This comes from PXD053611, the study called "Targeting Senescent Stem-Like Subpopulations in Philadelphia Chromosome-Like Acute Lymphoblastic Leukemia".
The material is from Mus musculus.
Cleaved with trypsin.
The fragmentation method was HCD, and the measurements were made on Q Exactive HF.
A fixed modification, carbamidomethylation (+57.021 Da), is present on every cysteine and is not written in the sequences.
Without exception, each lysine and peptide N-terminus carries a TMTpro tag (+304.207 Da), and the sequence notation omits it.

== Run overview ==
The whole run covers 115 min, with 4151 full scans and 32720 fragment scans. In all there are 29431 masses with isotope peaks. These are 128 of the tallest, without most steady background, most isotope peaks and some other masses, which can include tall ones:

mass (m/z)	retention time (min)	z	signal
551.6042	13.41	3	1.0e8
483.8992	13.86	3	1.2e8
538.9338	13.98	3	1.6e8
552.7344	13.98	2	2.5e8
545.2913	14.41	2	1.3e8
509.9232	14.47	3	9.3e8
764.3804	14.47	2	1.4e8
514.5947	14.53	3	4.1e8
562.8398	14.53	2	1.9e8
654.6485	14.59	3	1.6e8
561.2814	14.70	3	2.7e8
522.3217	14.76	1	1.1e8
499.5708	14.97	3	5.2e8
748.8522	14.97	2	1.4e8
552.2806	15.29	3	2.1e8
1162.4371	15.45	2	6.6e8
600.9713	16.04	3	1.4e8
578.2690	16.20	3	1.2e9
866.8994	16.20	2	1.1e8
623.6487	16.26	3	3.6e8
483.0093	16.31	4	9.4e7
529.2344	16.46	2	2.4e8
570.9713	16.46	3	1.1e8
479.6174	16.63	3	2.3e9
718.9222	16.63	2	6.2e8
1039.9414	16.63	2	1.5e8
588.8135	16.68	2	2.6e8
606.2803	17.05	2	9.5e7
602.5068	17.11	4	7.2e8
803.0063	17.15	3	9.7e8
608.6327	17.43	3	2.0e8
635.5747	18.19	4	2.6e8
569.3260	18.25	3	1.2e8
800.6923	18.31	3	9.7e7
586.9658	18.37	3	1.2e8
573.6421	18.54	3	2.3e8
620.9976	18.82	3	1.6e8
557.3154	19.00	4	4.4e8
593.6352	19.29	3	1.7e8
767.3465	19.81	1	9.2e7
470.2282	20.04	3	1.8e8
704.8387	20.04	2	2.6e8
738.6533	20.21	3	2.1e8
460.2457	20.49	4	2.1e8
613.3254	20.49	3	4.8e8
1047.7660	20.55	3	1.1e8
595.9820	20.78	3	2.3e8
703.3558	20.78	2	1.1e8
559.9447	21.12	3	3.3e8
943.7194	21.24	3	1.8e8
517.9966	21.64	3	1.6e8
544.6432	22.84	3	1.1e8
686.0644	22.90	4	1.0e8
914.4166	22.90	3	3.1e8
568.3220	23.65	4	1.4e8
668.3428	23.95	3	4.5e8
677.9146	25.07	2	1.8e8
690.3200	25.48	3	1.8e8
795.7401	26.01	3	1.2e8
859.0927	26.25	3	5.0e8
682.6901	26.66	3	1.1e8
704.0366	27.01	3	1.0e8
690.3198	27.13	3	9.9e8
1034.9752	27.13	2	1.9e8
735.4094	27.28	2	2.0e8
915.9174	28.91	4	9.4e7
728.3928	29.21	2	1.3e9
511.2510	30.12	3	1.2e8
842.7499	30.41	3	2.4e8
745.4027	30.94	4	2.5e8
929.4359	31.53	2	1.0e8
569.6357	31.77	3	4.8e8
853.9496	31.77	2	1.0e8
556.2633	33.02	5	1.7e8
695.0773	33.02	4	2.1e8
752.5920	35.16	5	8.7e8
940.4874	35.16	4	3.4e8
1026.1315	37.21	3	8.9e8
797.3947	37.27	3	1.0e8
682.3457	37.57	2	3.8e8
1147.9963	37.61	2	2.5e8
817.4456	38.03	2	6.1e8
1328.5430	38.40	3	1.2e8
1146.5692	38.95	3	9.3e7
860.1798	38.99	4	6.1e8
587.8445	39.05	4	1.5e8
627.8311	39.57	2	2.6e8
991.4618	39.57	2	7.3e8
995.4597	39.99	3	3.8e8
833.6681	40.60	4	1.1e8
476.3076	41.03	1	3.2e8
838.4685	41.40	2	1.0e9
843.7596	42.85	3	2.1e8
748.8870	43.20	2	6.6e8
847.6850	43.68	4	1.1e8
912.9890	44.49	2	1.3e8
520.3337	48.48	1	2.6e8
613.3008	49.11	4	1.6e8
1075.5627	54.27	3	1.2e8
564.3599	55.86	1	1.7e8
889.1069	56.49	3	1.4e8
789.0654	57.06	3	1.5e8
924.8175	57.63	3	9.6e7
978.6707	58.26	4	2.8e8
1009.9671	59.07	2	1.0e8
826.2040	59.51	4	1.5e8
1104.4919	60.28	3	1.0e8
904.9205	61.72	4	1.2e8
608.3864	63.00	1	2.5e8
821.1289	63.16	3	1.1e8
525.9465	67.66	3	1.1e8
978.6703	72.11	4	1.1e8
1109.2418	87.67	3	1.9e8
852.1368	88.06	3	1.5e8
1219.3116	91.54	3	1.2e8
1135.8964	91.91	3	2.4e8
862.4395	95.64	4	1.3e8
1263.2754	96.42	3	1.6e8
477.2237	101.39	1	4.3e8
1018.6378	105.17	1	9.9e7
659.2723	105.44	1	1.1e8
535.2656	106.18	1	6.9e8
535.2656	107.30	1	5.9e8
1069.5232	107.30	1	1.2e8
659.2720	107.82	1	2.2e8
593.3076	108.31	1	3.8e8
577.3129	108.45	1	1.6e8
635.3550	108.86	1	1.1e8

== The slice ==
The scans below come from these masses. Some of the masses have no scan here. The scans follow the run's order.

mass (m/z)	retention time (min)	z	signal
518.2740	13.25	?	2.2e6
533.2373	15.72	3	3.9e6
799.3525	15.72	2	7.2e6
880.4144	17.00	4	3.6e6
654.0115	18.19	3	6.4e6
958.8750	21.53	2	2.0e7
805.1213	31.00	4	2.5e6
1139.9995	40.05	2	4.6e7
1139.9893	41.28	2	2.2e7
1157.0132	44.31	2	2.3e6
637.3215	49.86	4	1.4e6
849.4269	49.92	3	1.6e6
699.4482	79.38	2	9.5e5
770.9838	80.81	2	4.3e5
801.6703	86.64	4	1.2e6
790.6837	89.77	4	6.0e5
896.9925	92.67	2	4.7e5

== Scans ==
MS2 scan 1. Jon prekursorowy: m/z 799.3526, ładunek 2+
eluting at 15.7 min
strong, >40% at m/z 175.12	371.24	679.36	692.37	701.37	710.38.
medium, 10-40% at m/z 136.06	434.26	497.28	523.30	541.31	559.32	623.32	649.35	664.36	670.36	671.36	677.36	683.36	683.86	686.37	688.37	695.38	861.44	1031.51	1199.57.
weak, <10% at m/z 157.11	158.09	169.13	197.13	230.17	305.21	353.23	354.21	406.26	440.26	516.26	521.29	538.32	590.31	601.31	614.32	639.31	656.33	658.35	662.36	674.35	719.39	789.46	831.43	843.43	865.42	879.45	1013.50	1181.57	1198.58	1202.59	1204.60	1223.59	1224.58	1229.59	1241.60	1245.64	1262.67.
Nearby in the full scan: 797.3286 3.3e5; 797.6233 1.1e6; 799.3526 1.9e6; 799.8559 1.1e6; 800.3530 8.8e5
Matched peaks: [(175.12, "y1"), (371.24, "y3"), (434.26, "b1"), (521.29, "b2"), (157.11, "y1-H2O"), (158.09, "y1-NH3"), (353.23, "y3-H2O"), (354.21, "y3-NH3"), (440.26, "y4-H3PO4"), (541.31, "y5-H3PO4"), (656.33, "y6-H3PO4"), (590.31, "b3-H3PO4"), (861.44, "b5-H3PO4"), (406.26, "a1"), (305.21, "intact tag")]
Peptide matches: {"ESS(+79.97)RDTS(+79.97)PVR": "probable", "ES(+79.97)SRDTS(+79.97)PVR": "unlikely"}
The fragments leave the site open.

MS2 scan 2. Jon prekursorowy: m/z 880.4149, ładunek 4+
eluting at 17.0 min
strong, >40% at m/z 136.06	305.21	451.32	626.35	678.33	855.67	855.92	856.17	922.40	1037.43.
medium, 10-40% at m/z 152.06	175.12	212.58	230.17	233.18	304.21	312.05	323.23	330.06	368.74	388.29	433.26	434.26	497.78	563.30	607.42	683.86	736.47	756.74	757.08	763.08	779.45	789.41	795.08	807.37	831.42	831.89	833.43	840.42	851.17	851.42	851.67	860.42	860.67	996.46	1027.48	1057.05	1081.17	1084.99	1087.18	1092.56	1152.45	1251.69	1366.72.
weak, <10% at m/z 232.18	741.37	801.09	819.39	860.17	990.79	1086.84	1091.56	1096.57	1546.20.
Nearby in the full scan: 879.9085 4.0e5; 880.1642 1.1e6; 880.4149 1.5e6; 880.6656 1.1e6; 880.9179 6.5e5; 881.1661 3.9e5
Matched peaks: none
Peptide matches: no peptide assigned

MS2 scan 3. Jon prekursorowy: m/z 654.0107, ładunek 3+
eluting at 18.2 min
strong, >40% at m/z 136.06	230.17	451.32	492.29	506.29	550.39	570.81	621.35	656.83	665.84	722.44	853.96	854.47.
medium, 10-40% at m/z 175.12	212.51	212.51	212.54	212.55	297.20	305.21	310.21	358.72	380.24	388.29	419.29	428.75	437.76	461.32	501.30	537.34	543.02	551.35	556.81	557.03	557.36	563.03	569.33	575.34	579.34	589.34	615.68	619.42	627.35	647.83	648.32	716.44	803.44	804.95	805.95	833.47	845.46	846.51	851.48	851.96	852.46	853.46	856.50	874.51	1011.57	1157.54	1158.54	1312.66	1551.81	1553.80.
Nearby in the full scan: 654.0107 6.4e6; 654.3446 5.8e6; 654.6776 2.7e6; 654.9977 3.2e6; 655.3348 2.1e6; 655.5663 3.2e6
Matched peaks: [(451.32, "y1"), (550.39, "y2"), (722.44, "y4"), (851.48, "y5"), (461.32, "b1"), (833.47, "y5-H2O"), (716.44, "b4-H3PO4"), (358.72, "b4-H3PO4++"), (874.51, "b6-H3PO4"), (437.76, "b6-H3PO4++"), (1011.57, "b7-H3PO4"), (506.29, "b7-H3PO4++"), (570.81, "b8-H3PO4++"), (1312.66, "b10-H3PO4"), (656.83, "b10-H3PO4++"), (619.42, "a3"), (621.35, "prec-H3PO4+++"), (305.21, "intact tag")]
Peptide matches: {"RSVS(+79.97)ASHEGDVK": "likely", "RS(+79.97)VSASHEGDVK": "unlikely"}
The fragments leave the site open.

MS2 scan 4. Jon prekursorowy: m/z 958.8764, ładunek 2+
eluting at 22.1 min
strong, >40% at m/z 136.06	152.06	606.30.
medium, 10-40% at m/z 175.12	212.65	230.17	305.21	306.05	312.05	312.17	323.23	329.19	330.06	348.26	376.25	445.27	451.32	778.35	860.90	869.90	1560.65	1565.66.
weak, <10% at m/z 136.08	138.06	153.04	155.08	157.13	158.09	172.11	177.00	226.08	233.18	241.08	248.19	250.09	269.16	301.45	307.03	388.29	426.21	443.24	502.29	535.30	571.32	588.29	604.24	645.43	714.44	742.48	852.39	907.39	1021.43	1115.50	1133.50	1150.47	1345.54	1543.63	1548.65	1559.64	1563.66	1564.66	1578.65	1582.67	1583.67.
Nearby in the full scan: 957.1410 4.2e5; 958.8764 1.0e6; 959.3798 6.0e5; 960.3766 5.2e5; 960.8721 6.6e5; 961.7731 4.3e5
Matched peaks: [(175.12, "y1"), (329.19, "y3"), (443.24, "y4"), (606.30, "y5"), (778.35, "y7"), (907.39, "y8"), (1021.43, "y9"), (1150.47, "y10"), (376.25, "b1"), (158.09, "y1-NH3"), (312.17, "y3-NH3"), (426.21, "y4-NH3"), (445.27, "b2-H3PO4"), (502.29, "b3-H3PO4"), (348.26, "a1"), (136.08, "imm. Y"), (305.21, "intact tag")]
Peptide matches: {"AS(+79.97)GS(+79.97)ENEGDYNPGR": "confident"}

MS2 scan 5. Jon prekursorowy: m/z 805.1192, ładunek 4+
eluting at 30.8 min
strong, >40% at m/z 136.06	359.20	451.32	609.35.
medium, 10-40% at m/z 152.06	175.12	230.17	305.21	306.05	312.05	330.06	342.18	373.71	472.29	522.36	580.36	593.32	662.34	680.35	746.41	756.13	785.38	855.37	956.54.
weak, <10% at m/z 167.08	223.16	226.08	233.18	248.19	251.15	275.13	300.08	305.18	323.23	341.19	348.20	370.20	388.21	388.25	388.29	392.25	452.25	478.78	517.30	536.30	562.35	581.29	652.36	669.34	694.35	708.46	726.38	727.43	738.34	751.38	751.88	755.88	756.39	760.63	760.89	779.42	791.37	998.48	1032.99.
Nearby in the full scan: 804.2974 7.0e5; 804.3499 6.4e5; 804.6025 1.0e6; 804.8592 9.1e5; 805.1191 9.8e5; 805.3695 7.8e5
Matched peaks: [(175.12, "y1"), (359.20, "y3"), (472.29, "y4"), (609.35, "y5"), (305.18, "y5++"), (746.41, "y6"), (373.71, "y6++"), (956.54, "y8"), (478.78, "y8++"), (392.25, "b1"), (536.30, "b3"), (593.32, "b4"), (680.35, "b5"), (779.42, "b6"), (669.34, "b12++"), (341.19, "y3-H2O"), (342.18, "y3-NH3"), (726.38, "y13-H3PO4++"), (662.34, "b5-H2O"), (785.38, "b14-H3PO4++"), (998.48, "b18-H3PO4++"), (652.36, "a5"), (223.16, "internal IH-CO"), (251.15, "internal IH"), (275.13, "internal HH"), (348.20, "internal PIH"), (388.21, "internal IHH"), (305.21, "intact tag")]
Peptide matches: {"SGSGSVGNGSSRYS(+79.97)PSQNS(+79.97)PIHHIPSR at M+1": "likely", "SGSGSVGNGSSRYS(+79.97)PS(+79.97)QNSPIHHIPSR at M+1": "unlikely"}
The fragments leave the site open.

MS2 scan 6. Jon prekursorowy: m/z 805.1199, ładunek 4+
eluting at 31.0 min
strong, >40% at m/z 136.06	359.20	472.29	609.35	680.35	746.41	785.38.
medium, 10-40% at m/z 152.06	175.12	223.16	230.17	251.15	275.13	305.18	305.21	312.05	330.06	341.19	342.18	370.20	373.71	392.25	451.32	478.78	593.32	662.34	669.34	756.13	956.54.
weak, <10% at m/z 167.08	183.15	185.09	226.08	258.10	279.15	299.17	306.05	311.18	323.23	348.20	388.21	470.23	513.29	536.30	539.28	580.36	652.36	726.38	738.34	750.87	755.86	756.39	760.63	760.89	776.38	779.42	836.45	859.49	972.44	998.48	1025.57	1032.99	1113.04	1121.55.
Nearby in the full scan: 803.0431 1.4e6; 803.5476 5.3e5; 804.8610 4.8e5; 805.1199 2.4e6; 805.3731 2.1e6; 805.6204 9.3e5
Matched peaks: [(175.12, "y1"), (359.20, "y3"), (472.29, "y4"), (609.35, "y5"), (305.18, "y5++"), (746.41, "y6"), (373.71, "y6++"), (859.49, "y7"), (956.54, "y8"), (478.78, "y8++"), (392.25, "b1"), (536.30, "b3"), (593.32, "b4"), (680.35, "b5"), (779.42, "b6"), (836.45, "b7"), (669.34, "b12++"), (750.87, "b13++"), (341.19, "y3-H2O"), (342.18, "y3-NH3"), (1025.57, "y9-H3PO4"), (513.29, "y9-H3PO4++"), (726.38, "y13-H3PO4++"), (662.34, "b5-H2O"), (785.38, "b14-H3PO4++"), (998.48, "b18-H3PO4++"), (652.36, "a5"), (167.08, "internal PS-H2O"), (185.09, "internal PS"), (223.16, "internal IH-CO"), (251.15, "internal IH"), (275.13, "internal HH"), (348.20, "internal PIH"), (388.21, "internal IHH"), (305.21, "intact tag")]
Peptide matches: {"SGSGSVGNGSSRYS(+79.97)PSQNS(+79.97)PIHHIPSR at M+1": "probable"}

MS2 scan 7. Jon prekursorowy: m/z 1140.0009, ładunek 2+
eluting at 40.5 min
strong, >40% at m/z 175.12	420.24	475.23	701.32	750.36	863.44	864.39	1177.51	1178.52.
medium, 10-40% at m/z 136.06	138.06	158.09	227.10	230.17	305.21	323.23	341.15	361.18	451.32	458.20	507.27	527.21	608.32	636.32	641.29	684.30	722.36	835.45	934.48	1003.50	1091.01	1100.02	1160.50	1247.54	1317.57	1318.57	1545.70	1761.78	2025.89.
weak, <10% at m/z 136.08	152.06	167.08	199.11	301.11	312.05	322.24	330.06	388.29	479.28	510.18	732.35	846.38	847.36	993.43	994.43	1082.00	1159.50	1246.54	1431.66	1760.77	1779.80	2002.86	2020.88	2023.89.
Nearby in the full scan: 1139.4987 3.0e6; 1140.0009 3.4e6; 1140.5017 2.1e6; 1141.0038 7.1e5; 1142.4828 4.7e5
Matched peaks: [(175.12, "y1"), (361.18, "y3"), (475.23, "y4"), (701.32, "y6"), (864.39, "y7"), (993.43, "y8"), (1177.51, "y10"), (420.24, "b1"), (507.27, "b2"), (636.32, "b3"), (158.09, "y1-NH3"), (458.20, "y4-NH3"), (684.30, "y6-NH3"), (846.38, "y7-H2O"), (847.36, "y7-NH3"), (1159.50, "y10-H2O"), (1246.54, "y11-H3PO4"), (1317.57, "y12-H3PO4"), (479.28, "a2"), (608.32, "a3"), (1091.01, "prec-H3PO4++"), (199.11, "internal PE-CO"), (227.10, "internal PE"), (301.11, "internal ENG"), (341.15, "internal PEN"), (527.21, "internal PENGE"), (136.08, "imm. Y"), (305.21, "intact tag"), (1178.52, "y10 iso1"), (1247.54, "y11-H3PO4 iso1")]
Peptide matches: {"DSEDLAS(+79.97)PSEYPENGER": "probable"}

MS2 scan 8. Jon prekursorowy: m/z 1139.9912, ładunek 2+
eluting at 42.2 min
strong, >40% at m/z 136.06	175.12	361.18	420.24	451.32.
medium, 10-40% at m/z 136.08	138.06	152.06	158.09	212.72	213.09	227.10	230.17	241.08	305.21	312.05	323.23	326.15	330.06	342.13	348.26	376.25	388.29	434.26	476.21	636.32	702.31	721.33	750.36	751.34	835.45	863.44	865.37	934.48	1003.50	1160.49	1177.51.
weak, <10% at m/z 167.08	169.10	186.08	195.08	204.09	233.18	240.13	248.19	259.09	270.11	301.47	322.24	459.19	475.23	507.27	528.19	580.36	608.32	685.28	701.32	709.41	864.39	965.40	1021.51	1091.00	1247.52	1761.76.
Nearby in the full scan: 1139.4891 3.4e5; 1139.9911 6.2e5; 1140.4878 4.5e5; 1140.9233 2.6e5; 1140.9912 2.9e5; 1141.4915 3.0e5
The same precursor as scan 7, but 2 min later. Recurring here: scan 7's b2, b3, y1, y3, y4, y6, y7 and y10.
Matched peaks: [(175.12, "y1"), (361.18, "y3"), (475.23, "y4"), (701.32, "y6"), (864.39, "y7"), (1177.51, "y10"), (420.24, "b1"), (507.27, "b2"), (636.32, "b3"), (751.34, "b4"), (158.09, "y1-NH3"), (1160.49, "y10-NH3"), (1761.76, "y16-H3PO4"), (608.32, "a3"), (1091.00, "prec-H3PO4++"), (136.08, "imm. Y"), (305.21, "intact tag")]
Peptide matches: {"DSEDLAS(+79.97)PSEYPENGER": "confident"}

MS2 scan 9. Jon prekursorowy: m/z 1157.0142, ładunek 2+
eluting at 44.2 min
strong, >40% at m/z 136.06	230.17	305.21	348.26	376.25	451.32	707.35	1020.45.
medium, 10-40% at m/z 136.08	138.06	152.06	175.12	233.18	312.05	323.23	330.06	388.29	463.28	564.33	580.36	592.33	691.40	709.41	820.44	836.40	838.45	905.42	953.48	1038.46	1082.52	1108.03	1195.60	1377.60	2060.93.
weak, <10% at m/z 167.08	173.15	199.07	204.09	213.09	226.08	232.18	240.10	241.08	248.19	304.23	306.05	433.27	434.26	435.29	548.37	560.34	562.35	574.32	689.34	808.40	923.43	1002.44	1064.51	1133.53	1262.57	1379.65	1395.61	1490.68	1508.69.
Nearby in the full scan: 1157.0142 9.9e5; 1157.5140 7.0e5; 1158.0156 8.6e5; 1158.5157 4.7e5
Matched peaks: [(451.32, "y1"), (580.36, "y2"), (709.41, "y3"), (838.45, "y4"), (953.48, "y5"), (1082.52, "y6"), (1195.60, "y7"), (376.25, "b1"), (463.28, "b2"), (592.33, "b3"), (707.35, "b4"), (836.40, "b5"), (562.35, "y2-H2O"), (691.40, "y3-H2O"), (820.44, "y4-H2O"), (1064.51, "y6-H2O"), (1379.65, "y9-H3PO4"), (1508.69, "y10-H3PO4"), (574.32, "b3-H2O"), (689.34, "b4-H2O"), (905.42, "b6-H3PO4"), (1020.45, "b7-H3PO4"), (1133.53, "b8-H3PO4"), (1262.57, "b9-H3PO4"), (1377.60, "b10-H3PO4"), (348.26, "a1"), (435.29, "a2"), (564.33, "a3"), (808.40, "a5"), (1108.03, "prec-H3PO4++"), (305.21, "intact tag")]
Peptide matches: {"ASEDES(+79.97)DLEDEEEK": "confident"}

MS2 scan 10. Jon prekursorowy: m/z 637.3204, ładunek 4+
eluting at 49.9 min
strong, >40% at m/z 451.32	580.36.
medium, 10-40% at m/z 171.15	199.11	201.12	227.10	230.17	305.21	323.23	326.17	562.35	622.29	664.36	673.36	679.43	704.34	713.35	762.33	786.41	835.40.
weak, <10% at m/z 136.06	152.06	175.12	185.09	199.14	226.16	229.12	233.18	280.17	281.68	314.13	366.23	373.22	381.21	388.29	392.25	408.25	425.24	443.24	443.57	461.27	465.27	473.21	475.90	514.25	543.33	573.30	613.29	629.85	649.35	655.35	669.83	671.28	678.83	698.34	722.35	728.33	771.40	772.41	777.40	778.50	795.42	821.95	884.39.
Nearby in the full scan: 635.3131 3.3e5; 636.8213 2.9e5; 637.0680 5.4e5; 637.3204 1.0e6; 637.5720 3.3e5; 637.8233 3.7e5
Matched peaks: [(451.32, "y1"), (226.16, "y1++"), (580.36, "y2"), (679.43, "y3"), (778.50, "y4"), (392.25, "b1"), (671.28, "b8++"), (884.39, "b12++"), (562.35, "y2-H2O"), (281.68, "y2-H2O++"), (461.27, "b2-H3PO4"), (514.25, "b6-H3PO4++"), (622.29, "b8-H3PO4++"), (678.83, "b9-H3PO4++"), (722.35, "b10-H3PO4++"), (762.33, "b10-H2O++"), (835.40, "b12-H3PO4++"), (171.15, "internal VV-CO"), (185.09, "internal SP"), (199.11, "internal PE-CO"), (199.14, "internal VV"), (201.12, "internal LS"), (227.10, "internal PE"), (229.12, "internal EV"), (314.13, "internal SPE"), (326.17, "internal PEV"), (425.24, "internal PEVV"), (305.21, "intact tag")]
Peptide matches: {"SS(+79.97)RRSS(+79.97)SELSPEVVEK at M+1": "possible", "SS(+79.97)RRS(+79.97)SSELSPEVVEK at M+1": "unlikely", "SSRRS(+79.97)S(+79.97)SELSPEVVEK at M+1": "unlikely"}
The fragments leave the site open.

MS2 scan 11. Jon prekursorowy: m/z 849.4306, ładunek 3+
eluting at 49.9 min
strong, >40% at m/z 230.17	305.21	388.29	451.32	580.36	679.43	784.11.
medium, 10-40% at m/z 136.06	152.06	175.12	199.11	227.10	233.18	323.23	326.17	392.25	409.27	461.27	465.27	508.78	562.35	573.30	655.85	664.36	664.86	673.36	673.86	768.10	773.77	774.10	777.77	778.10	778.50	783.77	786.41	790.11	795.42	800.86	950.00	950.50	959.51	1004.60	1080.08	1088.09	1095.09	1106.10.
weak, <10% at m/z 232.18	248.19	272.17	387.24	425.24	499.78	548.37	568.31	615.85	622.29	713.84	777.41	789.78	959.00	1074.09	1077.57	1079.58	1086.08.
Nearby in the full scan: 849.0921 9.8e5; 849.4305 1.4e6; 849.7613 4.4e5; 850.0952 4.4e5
Matched peaks: [(451.32, "y1"), (580.36, "y2"), (679.43, "y3"), (778.50, "y4"), (1004.60, "y6"), (392.25, "b1"), (562.35, "y2-H2O"), (461.27, "b2-H3PO4"), (387.24, "b4-H3PO4++"), (622.29, "b8-H3PO4++"), (326.17, "internal PEV"), (425.24, "internal PEVV"), (305.21, "intact tag")]
Peptide matches: {"SS(+79.97)RRSS(+79.97)SELSPEVVEK at M+1": "unlikely", "SS(+79.97)RRSSS(+79.97)ELSPEVVEK at M+1": "unlikely", "SS(+79.97)RRS(+79.97)SSELSPEVVEK at M+1": "unlikely"}
The fragments leave the site open.

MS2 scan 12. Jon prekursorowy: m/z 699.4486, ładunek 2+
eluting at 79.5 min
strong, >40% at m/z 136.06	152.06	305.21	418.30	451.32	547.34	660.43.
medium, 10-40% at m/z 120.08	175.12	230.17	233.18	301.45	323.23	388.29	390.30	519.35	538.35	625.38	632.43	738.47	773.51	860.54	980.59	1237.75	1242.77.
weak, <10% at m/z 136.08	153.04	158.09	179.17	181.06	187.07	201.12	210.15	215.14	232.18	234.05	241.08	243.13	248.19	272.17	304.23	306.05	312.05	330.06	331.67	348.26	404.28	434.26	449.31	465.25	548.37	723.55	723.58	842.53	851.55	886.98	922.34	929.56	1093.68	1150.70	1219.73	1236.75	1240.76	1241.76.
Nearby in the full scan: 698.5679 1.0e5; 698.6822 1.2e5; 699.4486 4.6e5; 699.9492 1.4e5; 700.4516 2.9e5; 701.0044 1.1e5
Matched peaks: [(451.32, "y1"), (538.35, "y2"), (625.38, "y3"), (738.47, "y4"), (851.55, "y5"), (980.59, "y6"), (418.30, "b1"), (547.34, "b2"), (660.43, "b3"), (773.51, "b4"), (860.54, "b5"), (842.53, "b5-H2O"), (929.56, "b6-H2O"), (390.30, "a1"), (519.35, "a2"), (632.43, "a3"), (201.12, "internal LS"), (215.14, "internal EI-CO"), (243.13, "internal EI"), (305.21, "intact tag")]
Peptide matches: {"LEILSSK": "confident"}

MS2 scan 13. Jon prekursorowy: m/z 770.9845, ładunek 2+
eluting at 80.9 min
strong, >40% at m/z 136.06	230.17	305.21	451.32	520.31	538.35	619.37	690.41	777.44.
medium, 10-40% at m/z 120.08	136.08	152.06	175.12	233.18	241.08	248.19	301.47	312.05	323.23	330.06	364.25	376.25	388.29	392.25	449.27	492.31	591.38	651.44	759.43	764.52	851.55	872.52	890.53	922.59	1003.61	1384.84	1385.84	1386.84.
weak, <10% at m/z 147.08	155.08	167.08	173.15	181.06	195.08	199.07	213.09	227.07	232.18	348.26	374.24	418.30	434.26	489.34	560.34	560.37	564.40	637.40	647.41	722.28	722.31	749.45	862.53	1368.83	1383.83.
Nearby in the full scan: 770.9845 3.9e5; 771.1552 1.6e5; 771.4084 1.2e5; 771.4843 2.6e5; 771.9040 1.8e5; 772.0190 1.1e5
Matched peaks: [(451.32, "y1"), (538.35, "y2"), (651.44, "y3"), (764.52, "y4"), (851.55, "y5"), (922.59, "y6"), (392.25, "b1"), (449.27, "b2"), (520.31, "b3"), (619.37, "b4"), (690.41, "b5"), (777.44, "b6"), (890.53, "b7"), (1003.61, "b8"), (759.43, "b6-H2O"), (872.52, "b7-H2O"), (364.25, "a1"), (492.31, "a3"), (591.38, "a4"), (749.45, "a6"), (862.53, "a7"), (305.21, "intact tag")]
Peptide matches: {"SGAVASLLSK": "confident"}

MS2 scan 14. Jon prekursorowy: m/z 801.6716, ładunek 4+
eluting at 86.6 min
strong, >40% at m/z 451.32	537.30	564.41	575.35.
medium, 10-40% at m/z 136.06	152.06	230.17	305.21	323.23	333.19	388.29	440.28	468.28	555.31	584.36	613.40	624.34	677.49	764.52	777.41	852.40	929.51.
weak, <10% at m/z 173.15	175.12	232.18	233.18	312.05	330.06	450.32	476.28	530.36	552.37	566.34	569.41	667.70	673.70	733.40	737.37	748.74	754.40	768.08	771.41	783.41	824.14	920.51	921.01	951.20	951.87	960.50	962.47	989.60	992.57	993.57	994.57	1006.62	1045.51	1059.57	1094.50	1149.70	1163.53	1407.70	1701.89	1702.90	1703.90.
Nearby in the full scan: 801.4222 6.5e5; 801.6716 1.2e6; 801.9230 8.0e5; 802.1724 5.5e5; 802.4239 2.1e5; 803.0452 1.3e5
Matched peaks: [(451.32, "y1"), (564.41, "y2"), (677.49, "y3"), (764.52, "y4"), (1006.62, "y6"), (754.40, "y10++"), (555.31, "y11+++"), (929.51, "y13++"), (468.28, "b1"), (989.60, "y6-NH3"), (920.51, "y13-H2O++"), (921.01, "y13-NH3++"), (537.30, "b2-H3PO4"), (624.34, "b5-H3PO4++"), (440.28, "a1"), (530.36, "internal PK"), (737.37, "internal PPRWAE"), (305.21, "intact tag")]
Peptide matches: {"YS(+79.97)PKT(+79.97)PPRWAEDQNSLLK at M+1": "confident"}

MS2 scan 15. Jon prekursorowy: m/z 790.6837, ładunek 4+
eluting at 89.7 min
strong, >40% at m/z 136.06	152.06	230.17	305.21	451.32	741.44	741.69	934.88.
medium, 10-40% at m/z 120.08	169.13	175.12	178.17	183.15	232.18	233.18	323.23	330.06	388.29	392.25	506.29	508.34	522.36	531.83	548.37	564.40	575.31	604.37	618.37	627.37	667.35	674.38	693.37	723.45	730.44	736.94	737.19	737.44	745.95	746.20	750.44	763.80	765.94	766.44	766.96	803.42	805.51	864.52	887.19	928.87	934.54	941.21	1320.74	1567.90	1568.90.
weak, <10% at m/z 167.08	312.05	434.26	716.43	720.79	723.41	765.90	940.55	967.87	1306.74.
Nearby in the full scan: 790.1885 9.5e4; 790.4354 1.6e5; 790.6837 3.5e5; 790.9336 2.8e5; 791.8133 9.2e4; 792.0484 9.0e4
Matched peaks: [(451.32, "y1"), (522.36, "y2"), (805.51, "y5"), (531.83, "y7++"), (392.25, "b1"), (506.29, "b2"), (667.35, "b6++"), (864.52, "y14-H3PO4++"), (575.31, "b3-H3PO4"), (674.38, "b4-H3PO4"), (803.42, "b5-H3PO4"), (618.37, "b6-H3PO4++"), (716.43, "b8-H3PO4++"), (765.94, "prec-H3PO4++++"), (305.21, "intact tag")]
Peptide matches: {"SNS(+79.97)VEKPVSSLLS(+79.97)RTPSVAK at M+1": "unlikely", "SNS(+79.97)VEKPVSS(+79.97)LLSRTPSVAK at M+1": "unlikely", "SNS(+79.97)VEKPVS(+79.97)SLLSRTPSVAK at M+1": "unlikely", "SNS(+79.97)VEKPVSSLLSRT(+79.97)PSVAK at M+1": "unlikely"}
The fragments leave the site open.

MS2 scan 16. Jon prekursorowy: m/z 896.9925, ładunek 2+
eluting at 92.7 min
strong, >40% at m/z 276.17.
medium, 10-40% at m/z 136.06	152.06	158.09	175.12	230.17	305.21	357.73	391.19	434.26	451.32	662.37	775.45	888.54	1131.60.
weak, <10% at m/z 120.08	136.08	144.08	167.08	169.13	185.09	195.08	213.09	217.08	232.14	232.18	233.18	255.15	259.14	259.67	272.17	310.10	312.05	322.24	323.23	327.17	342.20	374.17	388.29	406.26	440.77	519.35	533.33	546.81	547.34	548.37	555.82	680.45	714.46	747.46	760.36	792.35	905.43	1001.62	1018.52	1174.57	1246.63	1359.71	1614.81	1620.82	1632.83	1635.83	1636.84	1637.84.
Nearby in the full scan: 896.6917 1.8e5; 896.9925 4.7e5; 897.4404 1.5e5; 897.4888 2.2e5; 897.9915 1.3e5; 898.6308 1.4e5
Matched peaks: [(175.12, "y1"), (276.17, "y2"), (391.19, "y3"), (792.35, "y7"), (905.43, "y8"), (1018.52, "y9"), (1131.60, "y10"), (1246.63, "y11"), (1359.71, "y12"), (434.26, "b1"), (547.34, "b2"), (662.37, "b3"), (775.45, "b4"), (888.54, "b5"), (1001.62, "b6"), (158.09, "y1-NH3"), (259.14, "y2-NH3"), (374.17, "y3-NH3"), (406.26, "a1"), (519.35, "a2"), (747.46, "a4"), (217.08, "internal TD"), (342.20, "internal IDL"), (305.21, "intact tag")]
Peptide matches: {"EIDLLLGQTDDTR": "probable"}

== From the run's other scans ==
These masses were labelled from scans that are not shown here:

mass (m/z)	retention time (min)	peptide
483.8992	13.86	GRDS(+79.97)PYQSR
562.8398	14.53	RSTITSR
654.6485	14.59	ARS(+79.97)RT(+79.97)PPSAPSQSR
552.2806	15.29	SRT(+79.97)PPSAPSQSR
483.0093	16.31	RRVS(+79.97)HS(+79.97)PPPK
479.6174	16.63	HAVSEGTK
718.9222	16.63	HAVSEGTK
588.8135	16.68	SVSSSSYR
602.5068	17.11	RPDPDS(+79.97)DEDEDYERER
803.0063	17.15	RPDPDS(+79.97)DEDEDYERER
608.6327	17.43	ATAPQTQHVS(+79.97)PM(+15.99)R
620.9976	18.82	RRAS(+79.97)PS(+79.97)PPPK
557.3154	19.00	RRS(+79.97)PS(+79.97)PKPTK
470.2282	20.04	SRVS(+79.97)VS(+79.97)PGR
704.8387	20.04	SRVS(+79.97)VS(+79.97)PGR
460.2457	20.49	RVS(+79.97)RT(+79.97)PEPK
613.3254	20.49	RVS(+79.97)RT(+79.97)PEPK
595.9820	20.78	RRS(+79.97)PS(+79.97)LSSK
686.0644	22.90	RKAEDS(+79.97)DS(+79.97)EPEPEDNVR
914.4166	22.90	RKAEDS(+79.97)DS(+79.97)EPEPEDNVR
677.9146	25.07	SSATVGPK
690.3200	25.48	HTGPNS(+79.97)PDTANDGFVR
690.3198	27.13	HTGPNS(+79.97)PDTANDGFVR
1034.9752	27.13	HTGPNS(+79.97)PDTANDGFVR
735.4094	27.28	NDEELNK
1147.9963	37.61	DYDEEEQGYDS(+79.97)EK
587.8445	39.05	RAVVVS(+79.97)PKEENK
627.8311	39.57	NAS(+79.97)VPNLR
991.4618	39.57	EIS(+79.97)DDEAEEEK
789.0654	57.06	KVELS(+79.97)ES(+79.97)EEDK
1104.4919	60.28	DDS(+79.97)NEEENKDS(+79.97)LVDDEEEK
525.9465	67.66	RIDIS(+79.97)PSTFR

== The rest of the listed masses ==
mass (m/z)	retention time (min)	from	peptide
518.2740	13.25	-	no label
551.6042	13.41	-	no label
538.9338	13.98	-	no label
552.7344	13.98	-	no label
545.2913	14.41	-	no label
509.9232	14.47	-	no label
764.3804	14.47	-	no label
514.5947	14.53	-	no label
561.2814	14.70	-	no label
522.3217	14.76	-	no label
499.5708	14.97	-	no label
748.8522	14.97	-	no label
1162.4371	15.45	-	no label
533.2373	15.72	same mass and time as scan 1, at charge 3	ESS(+79.97)RDTS(+79.97)PVR (site uncertain)
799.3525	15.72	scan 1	ESS(+79.97)RDTS(+79.97)PVR (site uncertain)
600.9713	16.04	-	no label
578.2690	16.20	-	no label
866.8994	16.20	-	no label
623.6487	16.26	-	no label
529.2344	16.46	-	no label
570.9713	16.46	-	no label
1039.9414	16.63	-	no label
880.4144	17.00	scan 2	no label
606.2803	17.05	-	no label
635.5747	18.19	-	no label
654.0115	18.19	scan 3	RSVS(+79.97)ASHEGDVK (site uncertain)
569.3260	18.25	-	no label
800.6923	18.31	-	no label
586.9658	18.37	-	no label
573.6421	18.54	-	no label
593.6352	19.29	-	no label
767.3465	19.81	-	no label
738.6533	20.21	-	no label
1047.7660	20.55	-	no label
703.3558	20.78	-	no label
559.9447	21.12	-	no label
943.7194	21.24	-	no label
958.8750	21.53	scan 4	AS(+79.97)GS(+79.97)ENEGDYNPGR
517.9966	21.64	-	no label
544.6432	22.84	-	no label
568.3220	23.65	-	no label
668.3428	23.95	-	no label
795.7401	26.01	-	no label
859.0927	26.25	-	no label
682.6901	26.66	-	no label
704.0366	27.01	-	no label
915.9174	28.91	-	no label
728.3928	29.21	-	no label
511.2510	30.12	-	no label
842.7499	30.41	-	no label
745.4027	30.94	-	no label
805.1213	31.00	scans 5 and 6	SGSGSVGNGSSRYS(+79.97)PSQNS(+79.97)PIHHIPSR at M+1
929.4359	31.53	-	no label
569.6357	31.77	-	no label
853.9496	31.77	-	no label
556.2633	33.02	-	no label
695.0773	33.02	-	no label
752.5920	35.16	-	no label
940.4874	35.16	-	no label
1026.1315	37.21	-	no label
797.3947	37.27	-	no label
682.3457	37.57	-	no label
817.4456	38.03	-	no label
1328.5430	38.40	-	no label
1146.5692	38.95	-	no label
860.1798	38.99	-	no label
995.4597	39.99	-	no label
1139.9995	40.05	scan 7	DSEDLAS(+79.97)PSEYPENGER
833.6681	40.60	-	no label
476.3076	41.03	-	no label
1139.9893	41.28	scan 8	DSEDLAS(+79.97)PSEYPENGER
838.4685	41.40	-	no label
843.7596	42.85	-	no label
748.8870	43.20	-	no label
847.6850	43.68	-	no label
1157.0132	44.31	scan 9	ASEDES(+79.97)DLEDEEEK
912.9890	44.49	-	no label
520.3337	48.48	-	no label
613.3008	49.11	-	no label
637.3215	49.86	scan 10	SS(+79.97)RRSS(+79.97)SELSPEVVEK at M+1 (site uncertain)
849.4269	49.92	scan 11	SS(+79.97)RRSS(+79.97)SELSPEVVEK at M+1 (only a guess)
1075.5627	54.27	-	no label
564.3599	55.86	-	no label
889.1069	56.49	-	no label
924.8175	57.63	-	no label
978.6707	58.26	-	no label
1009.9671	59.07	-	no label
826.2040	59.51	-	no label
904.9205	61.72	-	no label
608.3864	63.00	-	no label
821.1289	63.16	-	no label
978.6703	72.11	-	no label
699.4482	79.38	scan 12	LEILSSK
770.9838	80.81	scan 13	SGAVASLLSK
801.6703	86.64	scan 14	YS(+79.97)PKT(+79.97)PPRWAEDQNSLLK at M+1
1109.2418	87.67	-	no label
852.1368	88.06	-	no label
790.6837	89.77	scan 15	SNS(+79.97)VEKPVSSLLS(+79.97)RTPSVAK at M+1 (site uncertain)
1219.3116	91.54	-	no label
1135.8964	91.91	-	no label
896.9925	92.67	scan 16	EIDLLLGQTDDTR
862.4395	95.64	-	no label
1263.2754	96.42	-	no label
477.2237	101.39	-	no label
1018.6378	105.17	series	probably an ethoxylated polymer, in a series with steps of C2H4O
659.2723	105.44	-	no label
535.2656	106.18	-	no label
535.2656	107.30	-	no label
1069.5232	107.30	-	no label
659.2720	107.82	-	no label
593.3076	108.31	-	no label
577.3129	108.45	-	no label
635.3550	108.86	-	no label